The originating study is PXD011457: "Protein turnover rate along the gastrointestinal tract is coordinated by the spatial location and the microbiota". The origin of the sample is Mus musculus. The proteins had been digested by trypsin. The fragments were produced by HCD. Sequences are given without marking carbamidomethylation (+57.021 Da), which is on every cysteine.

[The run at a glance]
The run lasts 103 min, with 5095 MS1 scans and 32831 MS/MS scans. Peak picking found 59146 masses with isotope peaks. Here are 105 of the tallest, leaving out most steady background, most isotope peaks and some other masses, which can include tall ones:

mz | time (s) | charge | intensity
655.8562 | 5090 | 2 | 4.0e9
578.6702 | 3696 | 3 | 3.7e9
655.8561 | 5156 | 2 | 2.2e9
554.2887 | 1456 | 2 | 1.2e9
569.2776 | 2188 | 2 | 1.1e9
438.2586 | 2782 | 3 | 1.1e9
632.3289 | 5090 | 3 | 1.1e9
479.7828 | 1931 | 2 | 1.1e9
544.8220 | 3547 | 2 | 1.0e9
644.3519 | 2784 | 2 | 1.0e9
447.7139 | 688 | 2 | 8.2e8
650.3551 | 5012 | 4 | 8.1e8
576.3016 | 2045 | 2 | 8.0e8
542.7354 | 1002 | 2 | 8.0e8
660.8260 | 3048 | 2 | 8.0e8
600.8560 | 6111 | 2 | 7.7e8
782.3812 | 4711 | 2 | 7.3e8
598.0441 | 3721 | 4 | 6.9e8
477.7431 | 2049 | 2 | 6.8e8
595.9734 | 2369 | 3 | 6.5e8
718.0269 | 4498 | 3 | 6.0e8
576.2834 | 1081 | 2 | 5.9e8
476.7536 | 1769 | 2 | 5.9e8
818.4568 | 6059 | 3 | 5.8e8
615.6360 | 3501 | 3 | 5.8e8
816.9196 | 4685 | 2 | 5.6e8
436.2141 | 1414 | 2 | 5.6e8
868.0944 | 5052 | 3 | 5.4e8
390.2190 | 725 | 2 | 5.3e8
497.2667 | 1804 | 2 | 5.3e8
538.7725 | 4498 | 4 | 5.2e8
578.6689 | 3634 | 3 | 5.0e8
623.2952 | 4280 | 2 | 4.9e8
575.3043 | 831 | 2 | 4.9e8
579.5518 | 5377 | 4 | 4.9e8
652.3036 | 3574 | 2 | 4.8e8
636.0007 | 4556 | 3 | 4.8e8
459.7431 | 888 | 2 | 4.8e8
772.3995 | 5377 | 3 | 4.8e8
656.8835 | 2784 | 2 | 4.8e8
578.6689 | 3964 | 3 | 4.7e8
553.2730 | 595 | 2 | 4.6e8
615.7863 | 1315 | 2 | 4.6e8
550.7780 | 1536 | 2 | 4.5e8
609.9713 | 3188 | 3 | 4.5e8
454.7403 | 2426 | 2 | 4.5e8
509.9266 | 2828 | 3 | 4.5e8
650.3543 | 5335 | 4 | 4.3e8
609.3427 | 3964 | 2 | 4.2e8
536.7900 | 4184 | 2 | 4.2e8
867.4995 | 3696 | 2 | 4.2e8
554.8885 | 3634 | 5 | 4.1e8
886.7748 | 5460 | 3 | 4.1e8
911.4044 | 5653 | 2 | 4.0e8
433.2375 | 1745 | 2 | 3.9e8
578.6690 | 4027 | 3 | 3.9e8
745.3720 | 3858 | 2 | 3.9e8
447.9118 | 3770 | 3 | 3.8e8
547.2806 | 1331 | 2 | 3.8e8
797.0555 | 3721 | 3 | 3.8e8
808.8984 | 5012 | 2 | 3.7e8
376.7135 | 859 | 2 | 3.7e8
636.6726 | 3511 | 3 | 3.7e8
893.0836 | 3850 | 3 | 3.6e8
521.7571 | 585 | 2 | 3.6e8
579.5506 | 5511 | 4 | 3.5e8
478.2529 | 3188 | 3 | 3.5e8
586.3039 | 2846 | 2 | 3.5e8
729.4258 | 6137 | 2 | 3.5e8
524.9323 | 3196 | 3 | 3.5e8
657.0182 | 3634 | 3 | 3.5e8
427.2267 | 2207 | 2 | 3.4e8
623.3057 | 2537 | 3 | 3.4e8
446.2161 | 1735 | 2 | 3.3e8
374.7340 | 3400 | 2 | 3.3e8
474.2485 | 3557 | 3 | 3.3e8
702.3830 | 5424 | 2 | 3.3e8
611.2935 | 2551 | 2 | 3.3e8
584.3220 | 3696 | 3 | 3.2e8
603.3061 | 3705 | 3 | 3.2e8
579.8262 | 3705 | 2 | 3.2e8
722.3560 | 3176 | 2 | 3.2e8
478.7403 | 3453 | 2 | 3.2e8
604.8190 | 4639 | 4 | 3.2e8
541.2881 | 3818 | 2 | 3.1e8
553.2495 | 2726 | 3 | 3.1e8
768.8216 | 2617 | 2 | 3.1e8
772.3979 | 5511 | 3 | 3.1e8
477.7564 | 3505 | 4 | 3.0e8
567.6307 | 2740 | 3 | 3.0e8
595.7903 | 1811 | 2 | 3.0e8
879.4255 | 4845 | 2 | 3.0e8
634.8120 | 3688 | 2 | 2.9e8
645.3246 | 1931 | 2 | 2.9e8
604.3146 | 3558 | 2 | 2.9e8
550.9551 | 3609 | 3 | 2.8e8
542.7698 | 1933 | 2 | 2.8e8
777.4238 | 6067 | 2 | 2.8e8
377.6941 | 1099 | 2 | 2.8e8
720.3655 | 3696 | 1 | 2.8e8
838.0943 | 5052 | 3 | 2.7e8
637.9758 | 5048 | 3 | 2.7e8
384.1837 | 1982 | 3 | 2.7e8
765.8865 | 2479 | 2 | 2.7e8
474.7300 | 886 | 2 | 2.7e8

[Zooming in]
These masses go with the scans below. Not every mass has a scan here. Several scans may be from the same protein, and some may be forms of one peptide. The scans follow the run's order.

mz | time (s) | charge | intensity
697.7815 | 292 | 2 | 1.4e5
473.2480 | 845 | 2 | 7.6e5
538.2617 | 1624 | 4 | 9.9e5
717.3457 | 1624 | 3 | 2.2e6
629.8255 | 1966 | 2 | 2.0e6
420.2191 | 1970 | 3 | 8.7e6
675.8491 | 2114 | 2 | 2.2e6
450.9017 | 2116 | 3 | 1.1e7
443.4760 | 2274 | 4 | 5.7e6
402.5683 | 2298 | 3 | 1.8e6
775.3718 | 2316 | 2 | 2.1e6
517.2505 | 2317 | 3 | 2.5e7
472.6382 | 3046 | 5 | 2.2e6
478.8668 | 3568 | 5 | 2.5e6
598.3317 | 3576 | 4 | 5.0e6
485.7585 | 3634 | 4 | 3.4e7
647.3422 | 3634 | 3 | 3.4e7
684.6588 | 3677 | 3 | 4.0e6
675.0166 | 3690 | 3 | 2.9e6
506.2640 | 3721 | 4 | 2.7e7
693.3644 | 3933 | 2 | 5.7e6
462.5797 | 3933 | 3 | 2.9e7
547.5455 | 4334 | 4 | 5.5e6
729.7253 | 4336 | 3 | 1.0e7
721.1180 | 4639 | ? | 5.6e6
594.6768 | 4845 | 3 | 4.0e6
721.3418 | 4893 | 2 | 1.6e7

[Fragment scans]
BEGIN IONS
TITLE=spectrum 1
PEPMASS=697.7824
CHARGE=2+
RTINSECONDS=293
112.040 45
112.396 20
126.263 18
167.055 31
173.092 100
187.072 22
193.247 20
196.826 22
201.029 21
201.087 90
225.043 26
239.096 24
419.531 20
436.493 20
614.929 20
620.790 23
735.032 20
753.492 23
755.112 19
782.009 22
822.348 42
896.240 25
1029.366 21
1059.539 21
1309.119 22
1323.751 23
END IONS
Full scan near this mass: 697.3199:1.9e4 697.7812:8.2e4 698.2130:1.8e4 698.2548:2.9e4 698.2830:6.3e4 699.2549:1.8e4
Top hit: AEEGGESEGDASEK
Est. probability: 60%
Competing matches: none in contention
Source protein: 17S U2 SnRNP complex component HTATSF1 (Htatsf1, Q8BGC0), if the peptide is right
Explained peaks: a2 = 173.092, b2 = 201.087, y8 = 822.348

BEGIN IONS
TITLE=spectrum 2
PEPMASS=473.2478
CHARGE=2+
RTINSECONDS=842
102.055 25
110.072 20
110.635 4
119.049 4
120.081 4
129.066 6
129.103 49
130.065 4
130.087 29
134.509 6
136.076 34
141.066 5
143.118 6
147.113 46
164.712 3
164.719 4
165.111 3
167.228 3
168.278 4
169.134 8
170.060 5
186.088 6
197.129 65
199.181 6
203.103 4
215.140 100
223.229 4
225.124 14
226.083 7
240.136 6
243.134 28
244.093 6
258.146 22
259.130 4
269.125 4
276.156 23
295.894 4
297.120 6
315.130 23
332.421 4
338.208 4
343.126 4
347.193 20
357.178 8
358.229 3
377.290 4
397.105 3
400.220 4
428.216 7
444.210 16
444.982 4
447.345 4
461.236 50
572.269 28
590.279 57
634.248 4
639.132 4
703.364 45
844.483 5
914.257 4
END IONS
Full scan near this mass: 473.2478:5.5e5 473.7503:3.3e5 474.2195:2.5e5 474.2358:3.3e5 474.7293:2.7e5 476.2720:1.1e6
Top hit: ELLENAEK
Est. probability: 85%
Competing matches: EIIENAEK 10%
Leucine and isoleucine cannot be told apart here.
Source protein: Glypican-4 (Gpc4, P51655) (or a close relative)
Explained peaks under the best match: a1 = 102.055, y1-H2O = 129.103, y1-NH3 = 130.087, y1 = 147.113, internal NA = 186.088, a2 = 215.140, b2-H2O = 225.124, internal EN-H2O = 226.083, b2 = 243.134, internal EN = 244.093, y2-H2O = 258.146, y2-NH3 = 259.130, y2 = 276.156, internal ENA-H2O = 297.120, internal ENA = 315.130, b3-H2O = 338.208, y3 = 347.193, internal LEN = 357.178, internal LENA = 428.216, y4-NH3 = 444.210, y4 = 461.236, y5-H2O = 572.269, y5 = 590.279, y6 = 703.364

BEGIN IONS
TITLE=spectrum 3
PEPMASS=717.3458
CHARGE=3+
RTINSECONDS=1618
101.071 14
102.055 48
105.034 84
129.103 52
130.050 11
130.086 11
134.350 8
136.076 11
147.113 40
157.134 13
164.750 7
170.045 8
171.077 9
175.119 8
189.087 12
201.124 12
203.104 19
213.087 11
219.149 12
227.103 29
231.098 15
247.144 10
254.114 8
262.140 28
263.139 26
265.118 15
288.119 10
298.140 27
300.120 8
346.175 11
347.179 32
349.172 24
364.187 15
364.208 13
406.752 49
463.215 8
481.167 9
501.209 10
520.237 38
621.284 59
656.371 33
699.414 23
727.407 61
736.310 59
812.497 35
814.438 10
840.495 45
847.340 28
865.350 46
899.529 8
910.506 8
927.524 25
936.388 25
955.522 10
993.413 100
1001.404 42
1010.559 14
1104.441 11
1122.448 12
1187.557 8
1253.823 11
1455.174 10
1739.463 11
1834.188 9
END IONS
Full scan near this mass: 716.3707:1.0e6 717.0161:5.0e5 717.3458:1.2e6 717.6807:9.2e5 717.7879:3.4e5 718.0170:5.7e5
Top hit: RKLEEALSTEGAEDTGNSDK
Est. probability: 99%
Competing matches: none in contention
Source protein: Protein phosphatase 1G (Ppm1g, Q61074)
Explained peaks: immonium E = 102.055, y1-H2O = 129.103, y1-NH3 = 130.086, y1 = 147.113, internal ST-H2O = 171.077, internal ST = 189.087, internal LS = 201.124, internal TE-CO = 203.104, internal TE-H2O = 213.087, internal TE = 231.098, y2 = 262.140, internal TEG = 288.119, y3 = 349.172, b6++ = 364.208, y4 = 463.215, y5 = 520.237, y6 = 621.284, b5 = 656.371, a6 = 699.414, b6 = 727.407, y7 = 736.310, a7 = 812.497, b7 = 840.495, y8-H2O = 847.340, y8 = 865.350, a8 = 899.529, b8-NH3 = 910.506, b8 = 927.524, y9 = 936.388, y10 = 993.413, b9-H2O = 1010.559, y11-H2O = 1104.441, y11 = 1122.448

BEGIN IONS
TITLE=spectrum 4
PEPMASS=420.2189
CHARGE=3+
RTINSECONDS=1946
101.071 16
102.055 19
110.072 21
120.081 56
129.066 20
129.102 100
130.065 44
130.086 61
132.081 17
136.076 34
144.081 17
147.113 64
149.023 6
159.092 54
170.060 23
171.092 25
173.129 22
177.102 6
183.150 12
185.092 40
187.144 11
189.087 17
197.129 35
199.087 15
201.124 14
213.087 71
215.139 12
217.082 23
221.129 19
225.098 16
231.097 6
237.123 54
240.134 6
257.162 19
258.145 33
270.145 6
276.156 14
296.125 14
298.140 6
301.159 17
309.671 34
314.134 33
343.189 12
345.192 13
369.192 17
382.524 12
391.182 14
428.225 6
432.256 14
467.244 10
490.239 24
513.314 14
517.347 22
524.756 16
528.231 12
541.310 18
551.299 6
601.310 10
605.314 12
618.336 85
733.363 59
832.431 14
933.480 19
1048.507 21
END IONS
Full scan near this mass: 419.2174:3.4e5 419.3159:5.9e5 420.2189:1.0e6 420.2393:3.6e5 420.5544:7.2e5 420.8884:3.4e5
Top hit: LPDTVDWREK
Est. probability: 99%
Competing matches: none in contention
Source protein: Cathepsin S (Ctss, O70370)
Explained peaks: immonium E = 102.055, y1-H2O = 129.102, y1-NH3 = 130.086, y1 = 147.113, immonium W = 159.092, a2 = 183.150, y2-H2O = 258.145, y2 = 276.156, internal PDT-H2O = 296.125, y4-NH3++ = 301.159, y4++ = 309.671, internal PDT = 314.134, y9+++ = 382.524, y3 = 432.256, y7++ = 467.244, y8++ = 524.756, internal PDTVD = 528.231, y4-NH3 = 601.310, y4 = 618.336, y5 = 733.363, y6 = 832.431, y7 = 933.480, y8 = 1048.507

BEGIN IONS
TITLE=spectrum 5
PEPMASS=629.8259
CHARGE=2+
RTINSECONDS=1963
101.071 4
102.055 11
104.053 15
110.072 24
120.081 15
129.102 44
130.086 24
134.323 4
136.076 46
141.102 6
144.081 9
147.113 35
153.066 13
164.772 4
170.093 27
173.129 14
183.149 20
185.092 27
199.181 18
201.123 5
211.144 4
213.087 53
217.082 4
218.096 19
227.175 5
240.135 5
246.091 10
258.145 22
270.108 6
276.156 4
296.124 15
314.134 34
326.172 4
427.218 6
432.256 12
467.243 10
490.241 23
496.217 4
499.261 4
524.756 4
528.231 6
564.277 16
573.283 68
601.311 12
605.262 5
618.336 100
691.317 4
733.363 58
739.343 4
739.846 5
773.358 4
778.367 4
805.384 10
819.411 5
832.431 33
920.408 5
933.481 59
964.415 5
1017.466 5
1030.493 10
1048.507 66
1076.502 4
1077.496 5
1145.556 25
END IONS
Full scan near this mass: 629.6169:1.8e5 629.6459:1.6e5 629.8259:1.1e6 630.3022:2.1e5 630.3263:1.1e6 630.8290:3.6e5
The same neutral mass as scan 4, in a different charge state and at about the same time. Recurring here: scan 4's y3, y4, y5, y6, y7, y7++, y8 and y8++.
Top hit: LPDTVDWREK
Est. probability: 99%
Competing matches: none in contention
Source protein: Cathepsin S (Ctss, O70370)
Explained peaks: immonium E = 102.055, y1-H2O = 129.102, y1-NH3 = 130.086, y1 = 147.113, internal TV-CO = 173.129, a2 = 183.149, internal PD-CO = 185.092, internal TV = 201.123, b2 = 211.144, internal PD = 213.087, internal DT = 217.082, y2-H2O = 258.145, y2 = 276.156, internal PDT-H2O = 296.124, internal PDT = 314.134, b3 = 326.172, b4 = 427.218, y3 = 432.256, y7++ = 467.243, y8++ = 524.756, internal PDTVD = 528.231, y9-H2O++ = 564.277, y9++ = 573.283, y4-NH3 = 601.311, y4 = 618.336, y5 = 733.363, y6 = 832.431, y7 = 933.481, y8-H2O = 1030.493, y8 = 1048.507, y9 = 1145.556

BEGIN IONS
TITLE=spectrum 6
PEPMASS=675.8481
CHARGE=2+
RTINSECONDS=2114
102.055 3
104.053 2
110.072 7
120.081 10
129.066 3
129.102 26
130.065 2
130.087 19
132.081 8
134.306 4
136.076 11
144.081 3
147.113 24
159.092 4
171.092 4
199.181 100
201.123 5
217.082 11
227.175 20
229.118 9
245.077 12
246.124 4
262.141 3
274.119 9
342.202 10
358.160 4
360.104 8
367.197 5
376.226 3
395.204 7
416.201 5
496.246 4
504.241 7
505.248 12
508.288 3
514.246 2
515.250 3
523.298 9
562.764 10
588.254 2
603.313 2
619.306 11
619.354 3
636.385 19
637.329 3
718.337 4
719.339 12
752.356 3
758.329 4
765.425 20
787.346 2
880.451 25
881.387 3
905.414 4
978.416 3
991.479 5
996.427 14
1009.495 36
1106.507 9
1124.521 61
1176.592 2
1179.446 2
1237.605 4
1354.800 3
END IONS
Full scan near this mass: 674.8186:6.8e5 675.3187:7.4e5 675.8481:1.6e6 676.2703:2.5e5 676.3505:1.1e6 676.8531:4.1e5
Top hit: LLDEDEIRGYK
Est. probability: 99%
Competing matches: none in contention
Source protein: 17S U2 SnRNP complex component HTATSF1 (Htatsf1, Q8BGC0)
Explained peaks: immonium E = 102.055, y1-H2O = 129.102, y1-NH3 = 130.087, immonium Y = 136.076, y1 = 147.113, a2 = 199.181, internal LD-CO = 201.123, internal DE-CO = 217.082, b2 = 227.175, internal LD = 229.118, internal DE = 245.077, b3 = 342.202, internal LDE = 358.160, internal DED = 360.104, y3 = 367.197, y8-H2O++ = 496.246, y8++ = 505.248, y4 = 523.298, y9++ = 562.764, y10++ = 619.306, y5-NH3 = 619.354, y5 = 636.385, y6 = 765.425, y7 = 880.451, y8-H2O = 991.479, y8 = 1009.495, y9-H2O = 1106.507, y9 = 1124.521, y10 = 1237.605

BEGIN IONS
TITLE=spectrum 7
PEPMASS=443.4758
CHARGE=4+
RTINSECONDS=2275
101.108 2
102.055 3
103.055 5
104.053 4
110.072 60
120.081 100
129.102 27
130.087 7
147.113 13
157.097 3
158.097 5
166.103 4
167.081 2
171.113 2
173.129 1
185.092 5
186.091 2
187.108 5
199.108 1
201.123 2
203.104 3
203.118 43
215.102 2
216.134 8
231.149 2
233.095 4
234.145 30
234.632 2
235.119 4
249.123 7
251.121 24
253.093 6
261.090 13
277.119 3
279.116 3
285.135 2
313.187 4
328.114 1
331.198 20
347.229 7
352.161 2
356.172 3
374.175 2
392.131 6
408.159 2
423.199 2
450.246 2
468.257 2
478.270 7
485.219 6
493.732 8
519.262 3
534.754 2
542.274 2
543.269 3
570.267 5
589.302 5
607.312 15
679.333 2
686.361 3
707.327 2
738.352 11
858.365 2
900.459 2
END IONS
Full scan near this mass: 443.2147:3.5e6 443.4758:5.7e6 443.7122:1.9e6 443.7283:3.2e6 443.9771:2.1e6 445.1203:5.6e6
Top hit: KFEESIHDVAFHPSK
Est. probability: 99%
Competing matches: none in contention
Source protein: Striatin (Strn, O55106)
Explained peaks: a1 = 101.108, immonium E = 102.055, immonium H = 110.072, immonium F = 120.081, y1-H2O = 129.102, y1-NH3 = 130.087, y1 = 147.113, y3-H2O++ = 157.097, y3++ = 166.103, internal PS-H2O = 167.081, internal VA = 171.113, internal SI-CO = 173.129, internal PS = 185.092, internal DV-CO = 187.108, internal SI = 201.123, internal DV = 215.102, y2-H2O = 216.134, y2 = 234.145, y4++ = 234.632, internal HP = 235.119, internal FE-CO = 249.123, internal HD = 253.093, internal FE = 277.119, internal FH = 285.135, y3-H2O = 313.187, y3 = 331.198, internal HDV = 352.161, internal AFH = 356.172, internal HDVA = 423.199, y4-H2O = 450.246, y4 = 468.257, b8-NH3++ = 485.219, b8++ = 493.732, y9++ = 519.262, b9-NH3++ = 534.754, b9++ = 543.269, b10-NH3++ = 570.267, y6 = 686.361, y8 = 900.459

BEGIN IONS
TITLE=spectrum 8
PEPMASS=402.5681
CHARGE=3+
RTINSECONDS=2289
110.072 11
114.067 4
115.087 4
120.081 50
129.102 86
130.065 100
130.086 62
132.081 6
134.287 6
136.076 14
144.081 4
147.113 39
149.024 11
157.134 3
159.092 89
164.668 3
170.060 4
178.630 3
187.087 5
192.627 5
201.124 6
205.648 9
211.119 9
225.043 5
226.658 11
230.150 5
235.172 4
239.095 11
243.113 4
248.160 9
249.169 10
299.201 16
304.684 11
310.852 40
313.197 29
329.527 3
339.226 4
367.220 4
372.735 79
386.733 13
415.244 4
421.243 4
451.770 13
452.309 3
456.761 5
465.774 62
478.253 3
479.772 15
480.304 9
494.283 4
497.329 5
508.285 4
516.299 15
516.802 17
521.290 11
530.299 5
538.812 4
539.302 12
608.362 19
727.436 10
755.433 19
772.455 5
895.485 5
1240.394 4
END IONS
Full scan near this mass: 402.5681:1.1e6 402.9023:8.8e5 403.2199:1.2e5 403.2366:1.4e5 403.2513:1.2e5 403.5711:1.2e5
Top hit: ARRLQFWTK
Est. probability: 99%
Competing matches: none in contention
Source protein: Pyrethroid hydrolase Ces2e (Ces2e, Q8BK48) (or a close relative)
Explained peaks: immonium F = 120.081, y1-H2O = 129.102, y1-NH3 = 130.086, y1 = 147.113, immonium W = 159.092, b3++ = 192.627, b2-NH3 = 211.119, y2-H2O = 230.150, y2 = 248.160, b4++ = 249.169, b5-NH3++ = 304.684, b5++ = 313.197, b3-NH3 = 367.220, b6++ = 386.733, b7++ = 479.772, b4-NH3 = 480.304, b4 = 497.329, b8-H2O++ = 521.290, b8++ = 530.299, b5-NH3 = 608.362, b6-NH3 = 755.433, b6 = 772.455

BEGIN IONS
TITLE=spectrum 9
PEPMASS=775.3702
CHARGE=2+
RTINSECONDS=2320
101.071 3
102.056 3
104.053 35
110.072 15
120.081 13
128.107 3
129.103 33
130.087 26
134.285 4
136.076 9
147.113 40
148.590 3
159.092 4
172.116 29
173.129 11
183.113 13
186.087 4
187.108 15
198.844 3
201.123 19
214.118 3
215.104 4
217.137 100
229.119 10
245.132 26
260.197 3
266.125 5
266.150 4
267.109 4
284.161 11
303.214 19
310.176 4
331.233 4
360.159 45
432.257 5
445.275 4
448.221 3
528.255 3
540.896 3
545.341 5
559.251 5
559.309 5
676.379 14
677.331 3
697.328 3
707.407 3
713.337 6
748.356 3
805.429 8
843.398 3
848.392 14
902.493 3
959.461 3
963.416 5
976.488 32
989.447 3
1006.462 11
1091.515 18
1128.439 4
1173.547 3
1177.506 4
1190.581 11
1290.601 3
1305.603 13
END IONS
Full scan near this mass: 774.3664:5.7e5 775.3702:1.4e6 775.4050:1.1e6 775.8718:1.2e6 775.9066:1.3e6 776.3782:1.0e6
Top hit: MLDVDGNEMIERK
Est. probability: 99%
Competing matches: none in contention
Source protein: Calcium uptake protein 2, mitochondrial (Micu2, Q8CD10)
Explained peaks: immonium E = 102.056, immonium M = 104.053, y1-H2O = 129.103, y1-NH3 = 130.087, y1 = 147.113, internal DV-CO = 187.108, internal DV = 215.104, a2 = 217.137, internal LD = 229.119, b2 = 245.132, y2 = 303.214, b3 = 360.159, y3 = 432.257, y4 = 545.341, y5 = 676.379, y6 = 805.429, y8-NH3 = 959.461, y8 = 976.488, y9 = 1091.515, y10-NH3 = 1173.547, y10 = 1190.581, y11 = 1305.603
Probably co-isolated: VTTFEHQYVNAIK (2+), giving b2 = 201.123, y2 = 260.197, y3 = 331.233, y4 = 445.275, y6 = 707.407, b7 = 843.398, b8 = 1006.462

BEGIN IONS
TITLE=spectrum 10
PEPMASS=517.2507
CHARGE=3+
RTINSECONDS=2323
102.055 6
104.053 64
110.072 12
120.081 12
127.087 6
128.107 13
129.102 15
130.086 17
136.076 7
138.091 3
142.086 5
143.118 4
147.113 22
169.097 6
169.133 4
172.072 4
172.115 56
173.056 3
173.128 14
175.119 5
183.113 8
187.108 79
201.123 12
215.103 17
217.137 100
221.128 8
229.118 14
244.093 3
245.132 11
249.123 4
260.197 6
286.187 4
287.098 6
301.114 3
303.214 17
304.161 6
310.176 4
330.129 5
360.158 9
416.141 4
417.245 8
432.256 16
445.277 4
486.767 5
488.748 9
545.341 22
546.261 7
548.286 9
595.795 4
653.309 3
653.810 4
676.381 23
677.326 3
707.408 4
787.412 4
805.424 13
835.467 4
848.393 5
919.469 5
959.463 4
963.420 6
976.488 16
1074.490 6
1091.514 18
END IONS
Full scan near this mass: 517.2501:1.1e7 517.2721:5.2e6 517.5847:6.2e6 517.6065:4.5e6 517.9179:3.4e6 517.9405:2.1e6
Same neutral mass as scan 9, in a different charge state and at about the same time. Shared peaks include that scan's y1, y2, y3, y4, y5, y6, y8 and y9.
Top hit: MLDVDGNEMIERK
Est. probability: 99%
Competing matches: none in contention
Source protein: Calcium uptake protein 2, mitochondrial (Micu2, Q8CD10)
Explained peaks: immonium E = 102.055, immonium M = 104.053, y1-H2O = 129.102, y1-NH3 = 130.086, y1 = 147.113, internal GN = 172.072, internal DG = 173.056, internal DV-CO = 187.108, internal LD-CO = 201.123, internal DV = 215.103, a2 = 217.137, internal LD = 229.118, internal NE = 244.093, b2 = 245.132, y2-NH3 = 286.187, internal DGN = 287.098, internal GNE = 301.114, y2 = 303.214, internal DVD = 330.129, b3 = 360.158, internal DGNE = 416.141, y3 = 432.256, y8++ = 488.748, y4 = 545.341, y9++ = 546.261, y10++ = 595.795, y11++ = 653.309, y11++ M+1 = 653.810, y5 = 676.381, y6-H2O = 787.412, y6 = 805.424, y7 = 919.469, y8-NH3 = 959.463, y8 = 976.488, y9-NH3 = 1074.490, y9 = 1091.514

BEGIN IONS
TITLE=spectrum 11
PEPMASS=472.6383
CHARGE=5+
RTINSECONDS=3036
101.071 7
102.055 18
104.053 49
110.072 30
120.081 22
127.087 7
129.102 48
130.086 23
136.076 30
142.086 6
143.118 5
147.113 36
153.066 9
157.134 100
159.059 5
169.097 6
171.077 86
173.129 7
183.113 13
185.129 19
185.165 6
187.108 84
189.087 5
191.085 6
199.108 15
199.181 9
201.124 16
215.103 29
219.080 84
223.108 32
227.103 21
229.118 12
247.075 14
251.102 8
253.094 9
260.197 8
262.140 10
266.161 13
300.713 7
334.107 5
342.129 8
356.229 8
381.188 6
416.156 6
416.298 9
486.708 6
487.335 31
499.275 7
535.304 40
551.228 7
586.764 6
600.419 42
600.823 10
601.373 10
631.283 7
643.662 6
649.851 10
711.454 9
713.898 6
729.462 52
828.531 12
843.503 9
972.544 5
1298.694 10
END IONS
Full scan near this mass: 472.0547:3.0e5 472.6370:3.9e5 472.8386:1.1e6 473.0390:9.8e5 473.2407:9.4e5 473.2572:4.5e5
Top hit: ALDMSYDHKPEDEVELARIK
Est. probability: 99%
Competing matches: none in contention
Source protein: Protein phosphatase 1G (Ppm1g, Q61074)
Explained peaks: immonium E = 102.055, immonium M = 104.053, immonium H = 110.072, y1-H2O = 129.102, y1-NH3 = 130.086, immonium Y = 136.076, y1 = 147.113, a2 = 157.134, b2 = 185.129, internal MS-CO = 191.085, internal PE-CO = 199.108, internal LD-CO = 201.124, internal MS = 219.080, internal SY-CO = 223.108, internal PE = 227.103, internal LD = 229.118, internal DM = 247.075, internal SY = 251.102, internal DH = 253.094, y2 = 260.197, internal HK = 266.161, y5++ = 300.713, internal DMS = 334.107, internal PED = 342.129, y6-H2O++ = 356.229, internal DHK = 381.188, internal YDH = 416.156, y3 = 416.298, y4 = 487.335, y5 = 600.419, y16+++ = 643.662, y11++ = 649.851, y6-H2O = 711.454, y12++ = 713.898, y6 = 729.462, y7 = 828.531, y11 = 1298.694

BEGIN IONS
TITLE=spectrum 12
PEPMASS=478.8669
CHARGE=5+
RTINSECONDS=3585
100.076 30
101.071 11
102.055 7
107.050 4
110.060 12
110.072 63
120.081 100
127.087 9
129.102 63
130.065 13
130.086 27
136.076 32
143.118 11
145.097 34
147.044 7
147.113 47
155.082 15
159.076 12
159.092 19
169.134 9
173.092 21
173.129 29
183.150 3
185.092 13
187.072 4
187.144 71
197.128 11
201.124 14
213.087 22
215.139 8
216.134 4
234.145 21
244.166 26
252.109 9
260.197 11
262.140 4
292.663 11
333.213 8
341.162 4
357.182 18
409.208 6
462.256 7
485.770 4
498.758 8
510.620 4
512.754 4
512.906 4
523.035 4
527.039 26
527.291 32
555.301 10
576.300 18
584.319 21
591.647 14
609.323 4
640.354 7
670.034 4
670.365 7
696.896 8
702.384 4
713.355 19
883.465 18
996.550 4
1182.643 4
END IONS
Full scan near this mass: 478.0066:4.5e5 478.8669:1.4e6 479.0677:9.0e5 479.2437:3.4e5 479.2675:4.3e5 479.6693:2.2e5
Top hit: ATLPDADKERLAILGIHNEVSK
Est. probability: 99%
Competing matches: none in contention
Source protein: Alpha-actinin-1 (Actn1, Q7TPR4)
Explained peaks: immonium E = 102.055, immonium H = 110.072, y1-H2O = 129.102, y1-NH3 = 130.086, a2 = 145.097, y1 = 147.113, b2-H2O = 155.082, b2 = 173.092, y2-H2O = 216.134, y2 = 234.145, y3 = 333.213, y6++ = 357.182, y4 = 462.256, y5 = 576.300, y18+++ = 670.034, y18+++ M+1 = 670.365, y19+++ = 702.384, y6 = 713.355, y8 = 883.465, y9 = 996.550

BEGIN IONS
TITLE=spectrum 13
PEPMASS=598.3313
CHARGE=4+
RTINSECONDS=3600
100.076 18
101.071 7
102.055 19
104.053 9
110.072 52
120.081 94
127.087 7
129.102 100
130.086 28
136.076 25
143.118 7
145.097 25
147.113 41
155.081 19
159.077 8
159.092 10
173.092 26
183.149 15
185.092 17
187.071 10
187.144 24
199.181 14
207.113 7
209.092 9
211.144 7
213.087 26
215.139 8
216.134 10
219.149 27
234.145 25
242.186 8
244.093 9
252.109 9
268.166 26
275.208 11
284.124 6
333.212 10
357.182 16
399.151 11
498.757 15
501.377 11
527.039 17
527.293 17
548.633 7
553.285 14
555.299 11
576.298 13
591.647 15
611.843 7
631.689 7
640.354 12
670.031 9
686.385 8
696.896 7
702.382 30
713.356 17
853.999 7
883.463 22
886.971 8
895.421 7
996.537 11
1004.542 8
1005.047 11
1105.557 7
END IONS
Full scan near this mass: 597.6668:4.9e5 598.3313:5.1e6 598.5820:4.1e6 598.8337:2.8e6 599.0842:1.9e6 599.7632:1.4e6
The same neutral mass as scan 12, at another charge and at about the same time. Recurring here: scan 12's y3, y5, y6, y6++, y8, y9, y18+++ and y19+++.
Top hit: ATLPDADKERLAILGIHNEVSK
Est. probability: 99%
Competing matches: none in contention
Source protein: Alpha-actinin-1 (Actn1, Q7TPR4)
Explained peaks: immonium E = 102.055, immonium H = 110.072, y1-H2O = 129.102, y1-NH3 = 130.086, a2 = 145.097, y1 = 147.113, b2-H2O = 155.081, b2 = 173.092, y2-H2O = 216.134, y2 = 234.145, b3-H2O = 268.166, internal PDA = 284.124, y3 = 333.212, y6++ = 357.182, internal PDAD = 399.151, y19++++ = 527.039, y19++++ M+1 = 527.293, y5 = 576.298, y17+++ = 631.689, y18+++ = 670.031, y19+++ = 702.382, y6 = 713.356, y15++ = 853.999, y8 = 883.463, y9 = 996.537, y18++ = 1004.542, y18++ M+1 = 1005.047

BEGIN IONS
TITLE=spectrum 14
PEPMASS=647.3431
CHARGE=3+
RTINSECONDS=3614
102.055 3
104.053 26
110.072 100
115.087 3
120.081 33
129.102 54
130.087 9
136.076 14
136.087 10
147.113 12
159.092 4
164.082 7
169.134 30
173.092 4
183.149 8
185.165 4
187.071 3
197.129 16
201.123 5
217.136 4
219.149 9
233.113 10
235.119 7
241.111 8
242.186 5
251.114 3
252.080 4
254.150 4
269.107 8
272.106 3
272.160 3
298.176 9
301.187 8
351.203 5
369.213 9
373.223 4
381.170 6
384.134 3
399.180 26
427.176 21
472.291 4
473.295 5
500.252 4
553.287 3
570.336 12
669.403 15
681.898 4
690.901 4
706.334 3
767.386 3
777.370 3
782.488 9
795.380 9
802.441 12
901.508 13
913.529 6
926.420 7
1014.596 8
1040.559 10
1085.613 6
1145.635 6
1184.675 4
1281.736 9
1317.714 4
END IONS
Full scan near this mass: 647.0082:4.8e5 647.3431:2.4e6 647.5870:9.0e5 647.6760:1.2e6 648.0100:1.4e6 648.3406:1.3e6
Top hit: ASMHPVTAMLVGRDLKVD
Est. probability: 90%
Competing matches: none in contention
Source protein: Leukotriene A-4 hydrolase (Lta4h, P24527)
Explained peaks: immonium M = 104.053, immonium H = 110.072, y2 = 233.113, internal VTA-H2O = 254.150, b3-H2O = 272.106, internal VTA = 272.160, internal PVT = 298.176, internal PVTA = 369.213, a4 = 399.180, b4 = 427.176, internal PVTAM = 500.252, b7-H2O = 706.334, a8 = 767.386, b8-H2O = 777.370, b8 = 795.380, y7 = 802.441, y8 = 901.508, b9 = 926.420, y9 = 1014.596, y10 = 1145.635, y12 = 1317.714

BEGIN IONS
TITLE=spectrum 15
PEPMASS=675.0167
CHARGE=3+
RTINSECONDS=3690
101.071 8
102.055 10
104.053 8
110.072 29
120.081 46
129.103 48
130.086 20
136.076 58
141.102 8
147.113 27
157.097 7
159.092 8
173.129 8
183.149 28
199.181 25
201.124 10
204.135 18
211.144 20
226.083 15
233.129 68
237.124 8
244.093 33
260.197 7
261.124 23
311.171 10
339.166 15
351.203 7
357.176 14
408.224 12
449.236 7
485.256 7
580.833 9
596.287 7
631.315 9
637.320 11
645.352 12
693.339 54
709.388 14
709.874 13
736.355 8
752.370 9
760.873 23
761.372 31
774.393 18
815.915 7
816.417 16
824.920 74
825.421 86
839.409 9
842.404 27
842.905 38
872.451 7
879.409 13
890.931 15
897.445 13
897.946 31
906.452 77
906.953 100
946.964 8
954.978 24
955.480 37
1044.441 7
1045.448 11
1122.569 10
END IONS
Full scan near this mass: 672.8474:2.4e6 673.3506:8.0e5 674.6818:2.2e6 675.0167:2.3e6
Top hit: LPYTEEEEQLSRRIMK at M+1
Est. probability: 99%
Competing matches: none in contention
Source protein: Pyrethroid hydrolase Ces2e (Ces2e, Q8BK48)
Explained peaks: immonium Q = 101.071, immonium E = 102.055, immonium M = 104.053, y1-H2O = 129.103, y1-NH3 = 130.086, immonium Y = 136.076, y1 = 147.113, a2 = 183.149, b2 = 211.144, y2-NH3 = 261.124, y9++ = 580.833, y10++ = 645.352, y11++ = 709.874, y12++ = 774.393, y13-H2O++ = 815.915, y13-H2O++ M+1 = 816.417, y13++ = 824.920, y13++ M+1 = 825.421, y14-H2O++ = 897.445, y14-NH3++ = 897.946, y14++ = 906.452, y14++ M+1 = 906.953, y15++ = 954.978, y15++ M+1 = 955.480

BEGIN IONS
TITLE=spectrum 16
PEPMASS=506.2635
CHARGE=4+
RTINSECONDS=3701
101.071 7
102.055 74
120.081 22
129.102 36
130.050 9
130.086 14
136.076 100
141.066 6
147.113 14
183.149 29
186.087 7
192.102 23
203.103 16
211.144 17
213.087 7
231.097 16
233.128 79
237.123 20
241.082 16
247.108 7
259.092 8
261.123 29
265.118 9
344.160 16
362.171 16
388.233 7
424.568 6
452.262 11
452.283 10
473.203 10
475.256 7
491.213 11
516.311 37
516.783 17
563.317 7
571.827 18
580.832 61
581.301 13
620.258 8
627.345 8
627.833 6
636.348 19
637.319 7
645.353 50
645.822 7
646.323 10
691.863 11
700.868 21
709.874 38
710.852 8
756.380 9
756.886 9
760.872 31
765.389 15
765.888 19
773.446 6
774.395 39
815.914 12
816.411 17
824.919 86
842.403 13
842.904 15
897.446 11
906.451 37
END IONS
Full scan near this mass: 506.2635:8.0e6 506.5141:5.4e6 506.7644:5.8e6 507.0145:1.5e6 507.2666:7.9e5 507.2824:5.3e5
Top hit: LPYTEEEEQLSRRIMK
Est. probability: 99%
Competing matches: none in contention
Source protein: Pyrethroid hydrolase Ces2e (Ces2e, Q8BK48)
Explained peaks: immonium Q = 101.071, immonium E = 102.055, y1-H2O = 129.102, y1-NH3 = 130.086, immonium Y = 136.076, y1 = 147.113, a2 = 183.149, internal TE-CO = 203.103, b2 = 211.144, internal TE-H2O = 213.087, internal TE = 231.097, internal YT-CO = 237.123, internal EE-H2O = 241.082, internal YT-H2O = 247.108, internal EE = 259.092, y2-NH3 = 261.123, internal YT = 265.118, internal PYT-H2O = 344.160, internal PYT = 362.171, y7++ = 452.283, b4 = 475.256, internal PYTE = 491.213, y8++ = 516.311, y9-H2O++ = 571.827, y9++ = 580.832, internal PYTEE = 620.258, y10-H2O++ = 636.348, y10++ = 645.353, y11-H2O++ = 700.868, y11++ = 709.874, y12-H2O++ = 765.389, y12-NH3++ = 765.888, y6-NH3 = 773.446, y12++ = 774.395, y13-H2O++ = 815.914, b13++ = 816.411, y13++ = 824.919, y14-H2O++ = 897.446, y14++ = 906.451

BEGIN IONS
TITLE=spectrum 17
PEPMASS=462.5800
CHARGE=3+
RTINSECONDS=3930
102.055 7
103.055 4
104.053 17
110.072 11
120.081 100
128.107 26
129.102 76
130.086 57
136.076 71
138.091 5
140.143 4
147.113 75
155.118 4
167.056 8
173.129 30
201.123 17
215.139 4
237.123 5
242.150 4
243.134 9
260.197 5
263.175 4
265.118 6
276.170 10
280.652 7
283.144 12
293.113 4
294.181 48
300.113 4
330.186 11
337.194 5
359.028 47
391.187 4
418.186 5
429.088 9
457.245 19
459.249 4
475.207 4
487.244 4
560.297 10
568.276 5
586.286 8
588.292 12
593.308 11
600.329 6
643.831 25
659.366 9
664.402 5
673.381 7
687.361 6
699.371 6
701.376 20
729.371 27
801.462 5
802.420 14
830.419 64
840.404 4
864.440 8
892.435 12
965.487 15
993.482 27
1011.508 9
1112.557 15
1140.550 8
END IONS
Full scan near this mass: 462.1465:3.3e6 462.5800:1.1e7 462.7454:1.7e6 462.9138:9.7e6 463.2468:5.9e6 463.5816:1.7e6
Top hit: VTCRGLLEYFK
Est. probability: 99%
Competing matches: none in contention
Source protein: Atlastin-3 (Atl3, Q91YH5)
Explained peaks: immonium E = 102.055, immonium F = 120.081, y1-H2O = 129.102, y1-NH3 = 130.086, immonium Y = 136.076, y1 = 147.113, a2 = 173.129, b2 = 201.123, internal LE-CO = 215.139, internal LE = 243.134, internal EY-CO = 265.118, y2-H2O = 276.170, internal EY = 293.113, y2 = 294.181, internal TCR = 418.186, y3 = 457.245, internal TCRG = 475.207, internal CRGL = 487.244, y4-H2O = 568.276, y4 = 586.286, y9++ = 593.308, y10++ = 643.831, a6 = 659.366, b6 = 687.361, y5 = 699.371

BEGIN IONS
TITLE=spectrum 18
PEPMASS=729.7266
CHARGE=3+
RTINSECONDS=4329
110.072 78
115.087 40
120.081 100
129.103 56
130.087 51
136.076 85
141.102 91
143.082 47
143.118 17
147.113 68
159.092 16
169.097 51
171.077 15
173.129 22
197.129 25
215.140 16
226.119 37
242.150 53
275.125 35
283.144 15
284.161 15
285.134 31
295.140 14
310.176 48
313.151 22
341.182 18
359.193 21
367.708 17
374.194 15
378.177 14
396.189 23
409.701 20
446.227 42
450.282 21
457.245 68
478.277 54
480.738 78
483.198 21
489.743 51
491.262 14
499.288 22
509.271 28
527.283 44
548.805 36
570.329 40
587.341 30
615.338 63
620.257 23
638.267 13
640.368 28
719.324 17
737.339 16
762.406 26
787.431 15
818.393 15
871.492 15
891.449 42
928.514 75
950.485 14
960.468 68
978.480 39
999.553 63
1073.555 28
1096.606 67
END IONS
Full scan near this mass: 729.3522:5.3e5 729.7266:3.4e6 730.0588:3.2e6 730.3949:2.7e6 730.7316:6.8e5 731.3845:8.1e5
Top hit: AAVVHHFESLPAGSTLIFYK
Est. probability: 99%
Competing matches: none in contention
Source protein: Torsin-1A-interacting protein 2 (Tor1aip2, Q8BYU6)
Explained peaks: immonium H = 110.072, a2 = 115.087, immonium F = 120.081, y1-H2O = 129.103, y1-NH3 = 130.087, immonium Y = 136.076, internal PA-CO = 141.102, b2 = 143.082, y1 = 147.113, internal PA = 169.097, internal TL-H2O = 197.129, internal TL = 215.140, internal PAG = 226.119, b3 = 242.150, internal HH = 275.125, internal HF = 285.134, y2 = 310.176, internal PAGS = 313.151, internal GSTL = 359.193, internal VHH = 374.194, b8++ = 446.227, a5 = 450.282, y3 = 457.245, b5 = 478.277, b9-H2O++ = 480.738, b9++ = 489.743, internal PAGSTL = 527.283, y10++ = 548.805, y4 = 570.329, a6 = 587.341, b6 = 615.338, b7 = 762.406, y7 = 871.492, b8 = 891.449, y8 = 928.514, a9 = 950.485, b9-H2O = 960.468, b9 = 978.480, y9 = 999.553, b10-H2O = 1073.555, y10 = 1096.606

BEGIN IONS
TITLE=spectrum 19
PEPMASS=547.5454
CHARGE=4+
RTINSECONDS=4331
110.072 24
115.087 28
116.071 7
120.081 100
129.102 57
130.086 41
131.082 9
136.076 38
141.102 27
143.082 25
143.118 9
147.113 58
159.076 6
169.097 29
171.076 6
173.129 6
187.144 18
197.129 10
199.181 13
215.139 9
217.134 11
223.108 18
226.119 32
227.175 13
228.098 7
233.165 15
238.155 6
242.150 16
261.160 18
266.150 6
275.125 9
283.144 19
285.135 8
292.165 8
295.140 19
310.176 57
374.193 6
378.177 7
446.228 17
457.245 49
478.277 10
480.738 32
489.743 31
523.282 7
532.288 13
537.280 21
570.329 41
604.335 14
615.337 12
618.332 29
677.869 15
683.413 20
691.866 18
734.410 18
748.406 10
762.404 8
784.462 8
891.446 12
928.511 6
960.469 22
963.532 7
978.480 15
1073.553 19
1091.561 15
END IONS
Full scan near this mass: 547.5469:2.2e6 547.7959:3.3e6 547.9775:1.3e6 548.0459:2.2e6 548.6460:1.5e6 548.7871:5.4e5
The same neutral mass as scan 18, at another charge and at about the same time. Recurring here: that scan's b8++, b9, b9++, y1, y2, y3, y4 and y8.
Top hit: AAVVHHFESLPAGSTLIFYK
Est. probability: 99%
Competing matches: none in contention
Source protein: Torsin-1A-interacting protein 2 (Tor1aip2, Q8BYU6)
Explained peaks: immonium H = 110.072, a2 = 115.087, immonium F = 120.081, y1-H2O = 129.102, y1-NH3 = 130.086, immonium Y = 136.076, internal PA-CO = 141.102, b2 = 143.082, y1 = 147.113, internal PA = 169.097, internal TL-CO = 187.144, internal TL-H2O = 197.129, internal LI-CO = 199.181, internal TL = 215.139, internal PAG = 226.119, internal LI = 227.175, internal IF-CO = 233.165, b3 = 242.150, internal IF = 261.160, internal HH = 275.125, internal HF = 285.135, y2-H2O = 292.165, y2 = 310.176, internal VHH = 374.193, b8++ = 446.228, y3 = 457.245, b5 = 478.277, b9-H2O++ = 480.738, b9++ = 489.743, b10-H2O++ = 537.280, y4 = 570.329, b6 = 615.337, y5 = 683.413, a7 = 734.410, b7 = 762.404, y6 = 784.462, b8 = 891.446, y8 = 928.511, b9-H2O = 960.469, b9 = 978.480, b10-H2O = 1073.553, b10 = 1091.561

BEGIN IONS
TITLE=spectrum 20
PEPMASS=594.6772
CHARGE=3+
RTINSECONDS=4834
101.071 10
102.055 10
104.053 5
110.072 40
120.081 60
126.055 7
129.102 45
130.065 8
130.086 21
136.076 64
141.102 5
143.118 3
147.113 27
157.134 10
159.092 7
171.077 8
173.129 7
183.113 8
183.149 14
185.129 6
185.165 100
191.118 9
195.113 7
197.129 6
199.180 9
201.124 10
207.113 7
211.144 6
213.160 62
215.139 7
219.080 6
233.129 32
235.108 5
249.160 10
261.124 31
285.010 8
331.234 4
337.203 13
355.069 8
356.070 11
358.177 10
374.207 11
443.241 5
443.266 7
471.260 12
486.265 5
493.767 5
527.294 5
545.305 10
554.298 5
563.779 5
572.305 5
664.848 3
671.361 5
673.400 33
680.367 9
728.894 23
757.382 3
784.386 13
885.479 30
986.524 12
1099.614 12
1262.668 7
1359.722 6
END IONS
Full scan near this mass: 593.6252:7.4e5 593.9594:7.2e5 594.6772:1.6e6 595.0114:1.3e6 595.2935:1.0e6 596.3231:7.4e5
Top hit: LVLPPYLTPDARDLAK
Est. probability: 99%
Competing matches: none in contention
Source protein: Ribosomal protein S6 kinase beta-2 (Rps6kb2, Q9Z1M4)
Explained peaks: y1-H2O = 129.102, y1-NH3 = 130.086, immonium Y = 136.076, y1 = 147.113, internal LA-CO = 157.134, internal LP-CO = 183.149, internal LA = 185.129, a2 = 185.165, internal PP = 195.113, internal LT-H2O = 197.129, y2-NH3 = 201.124, internal LP = 211.144, b2 = 213.160, internal LT = 215.139, internal PY-CO = 233.129, internal PY = 261.124, y3 = 331.234, y6++ = 337.203, internal PPY = 358.177, internal PYL = 374.207, y8++ = 443.241, internal LPPY = 471.260, y13+++ = 486.265, y9++ = 493.767, internal PPYLT = 572.305, y12-H2O++ = 671.361, y6 = 673.400, y12++ = 680.367, y13++ = 728.894, y8 = 885.479, y9 = 986.524, y10 = 1099.614, y11 = 1262.668, y12 = 1359.722

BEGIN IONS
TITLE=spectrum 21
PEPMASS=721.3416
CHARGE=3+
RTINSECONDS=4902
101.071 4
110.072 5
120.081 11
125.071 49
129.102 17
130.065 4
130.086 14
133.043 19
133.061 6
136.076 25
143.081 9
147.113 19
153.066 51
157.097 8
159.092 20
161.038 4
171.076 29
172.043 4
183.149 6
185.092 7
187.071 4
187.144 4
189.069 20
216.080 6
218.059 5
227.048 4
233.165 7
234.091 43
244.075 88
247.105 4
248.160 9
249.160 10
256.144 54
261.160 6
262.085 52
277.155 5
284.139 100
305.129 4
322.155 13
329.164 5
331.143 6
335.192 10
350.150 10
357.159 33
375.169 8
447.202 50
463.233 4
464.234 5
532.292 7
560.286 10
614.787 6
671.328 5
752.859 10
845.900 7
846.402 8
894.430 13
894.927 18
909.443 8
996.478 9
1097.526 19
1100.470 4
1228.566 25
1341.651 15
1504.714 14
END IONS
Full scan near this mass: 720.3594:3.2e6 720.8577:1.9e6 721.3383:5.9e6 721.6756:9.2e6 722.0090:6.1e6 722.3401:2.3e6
Top hit: CTIPWYIMTSGRTMESTK
Est. probability: 99%
Competing matches: none in contention
Source protein: UDP-N-acetylhexosamine pyrophosphorylase (Uap1, Q91YN5)
Explained peaks: y1-H2O = 129.102, y1-NH3 = 130.086, a1 = 133.043, immonium Y = 136.076, y1 = 147.113, a2 = 234.091, b2-H2O = 244.075, y2 = 248.160, internal YI-CO = 249.160, internal PW-CO = 256.144, b2 = 262.085, internal YI = 277.155, internal PW = 284.139, internal WY-CO = 322.155, y3 = 335.192, internal WY = 350.150, b3-H2O = 357.159, b3 = 375.169, internal PWY = 447.202, internal WYI = 463.233, y4 = 464.234, internal IPWY = 560.286, y11++ = 614.787, y12++ = 671.328, y13++ = 752.859, y14++ = 845.900, y14++ M+1 = 846.402, y15++ = 894.430, y15++ M+1 = 894.927, y8 = 909.443, y9 = 996.478, y10 = 1097.526, y11 = 1228.566, y12 = 1341.651, y13 = 1504.714

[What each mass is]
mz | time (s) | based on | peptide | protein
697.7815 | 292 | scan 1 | AEEGGESEGDASEK (uncertain) | Htatsf1, if the peptide is right
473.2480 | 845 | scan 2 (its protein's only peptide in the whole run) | ELLENAEK | Gpc4 (or a close relative) (rests on one peptide)
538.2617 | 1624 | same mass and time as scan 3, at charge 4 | RKLEEALSTEGAEDTGNSDK | Ppm1g
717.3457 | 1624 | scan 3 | RKLEEALSTEGAEDTGNSDK | Ppm1g
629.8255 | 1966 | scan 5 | LPDTVDWREK | Ctss
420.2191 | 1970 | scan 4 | LPDTVDWREK | Ctss
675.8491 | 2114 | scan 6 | LLDEDEIRGYK | Htatsf1
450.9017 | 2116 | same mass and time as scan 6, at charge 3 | LLDEDEIRGYK | Htatsf1
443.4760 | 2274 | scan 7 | KFEESIHDVAFHPSK | Strn
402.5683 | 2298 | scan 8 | ARRLQFWTK | Ces2e (or a close relative)
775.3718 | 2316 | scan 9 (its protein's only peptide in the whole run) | MLDVDGNEMIERK | Micu2 (rests on one peptide)
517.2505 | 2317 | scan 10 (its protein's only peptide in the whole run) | MLDVDGNEMIERK | Micu2 (rests on one peptide)
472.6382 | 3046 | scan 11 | ALDMSYDHKPEDEVELARIK | Ppm1g
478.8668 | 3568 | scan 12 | ATLPDADKERLAILGIHNEVSK | Actn1
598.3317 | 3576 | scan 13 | ATLPDADKERLAILGIHNEVSK | Actn1
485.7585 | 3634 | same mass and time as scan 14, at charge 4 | ASMHPVTAMLVGRDLKVD | Lta4h
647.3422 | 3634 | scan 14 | ASMHPVTAMLVGRDLKVD | Lta4h
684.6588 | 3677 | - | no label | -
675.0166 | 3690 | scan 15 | LPYTEEEEQLSRRIMK at M+1 | Ces2e
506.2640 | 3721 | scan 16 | LPYTEEEEQLSRRIMK | Ces2e
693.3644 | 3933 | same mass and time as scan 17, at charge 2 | VTCRGLLEYFK | Atl3
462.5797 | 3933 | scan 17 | VTCRGLLEYFK | Atl3
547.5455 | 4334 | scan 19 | AAVVHHFESLPAGSTLIFYK | Tor1aip2
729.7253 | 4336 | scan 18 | AAVVHHFESLPAGSTLIFYK | Tor1aip2
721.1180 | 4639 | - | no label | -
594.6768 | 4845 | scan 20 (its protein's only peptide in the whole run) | LVLPPYLTPDARDLAK | Rps6kb2 (rests on one peptide)
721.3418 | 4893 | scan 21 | CTIPWYIMTSGRTMESTK | Uap1

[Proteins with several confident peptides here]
- Scans 3 and 11: 2 peptides of Protein phosphatase 1G (Ppm1g, Q61074). These scans cover residues 356-375 and 517-536 of its 542 residues.
- Scans 8, 15 and 16: 2 peptides of Pyrethroid hydrolase Ces2e (Ces2e, Q8BK48). These scans cover residues 474-489 and 532-540 of its 559 residues. 1 of the peptides could also come from a close relative.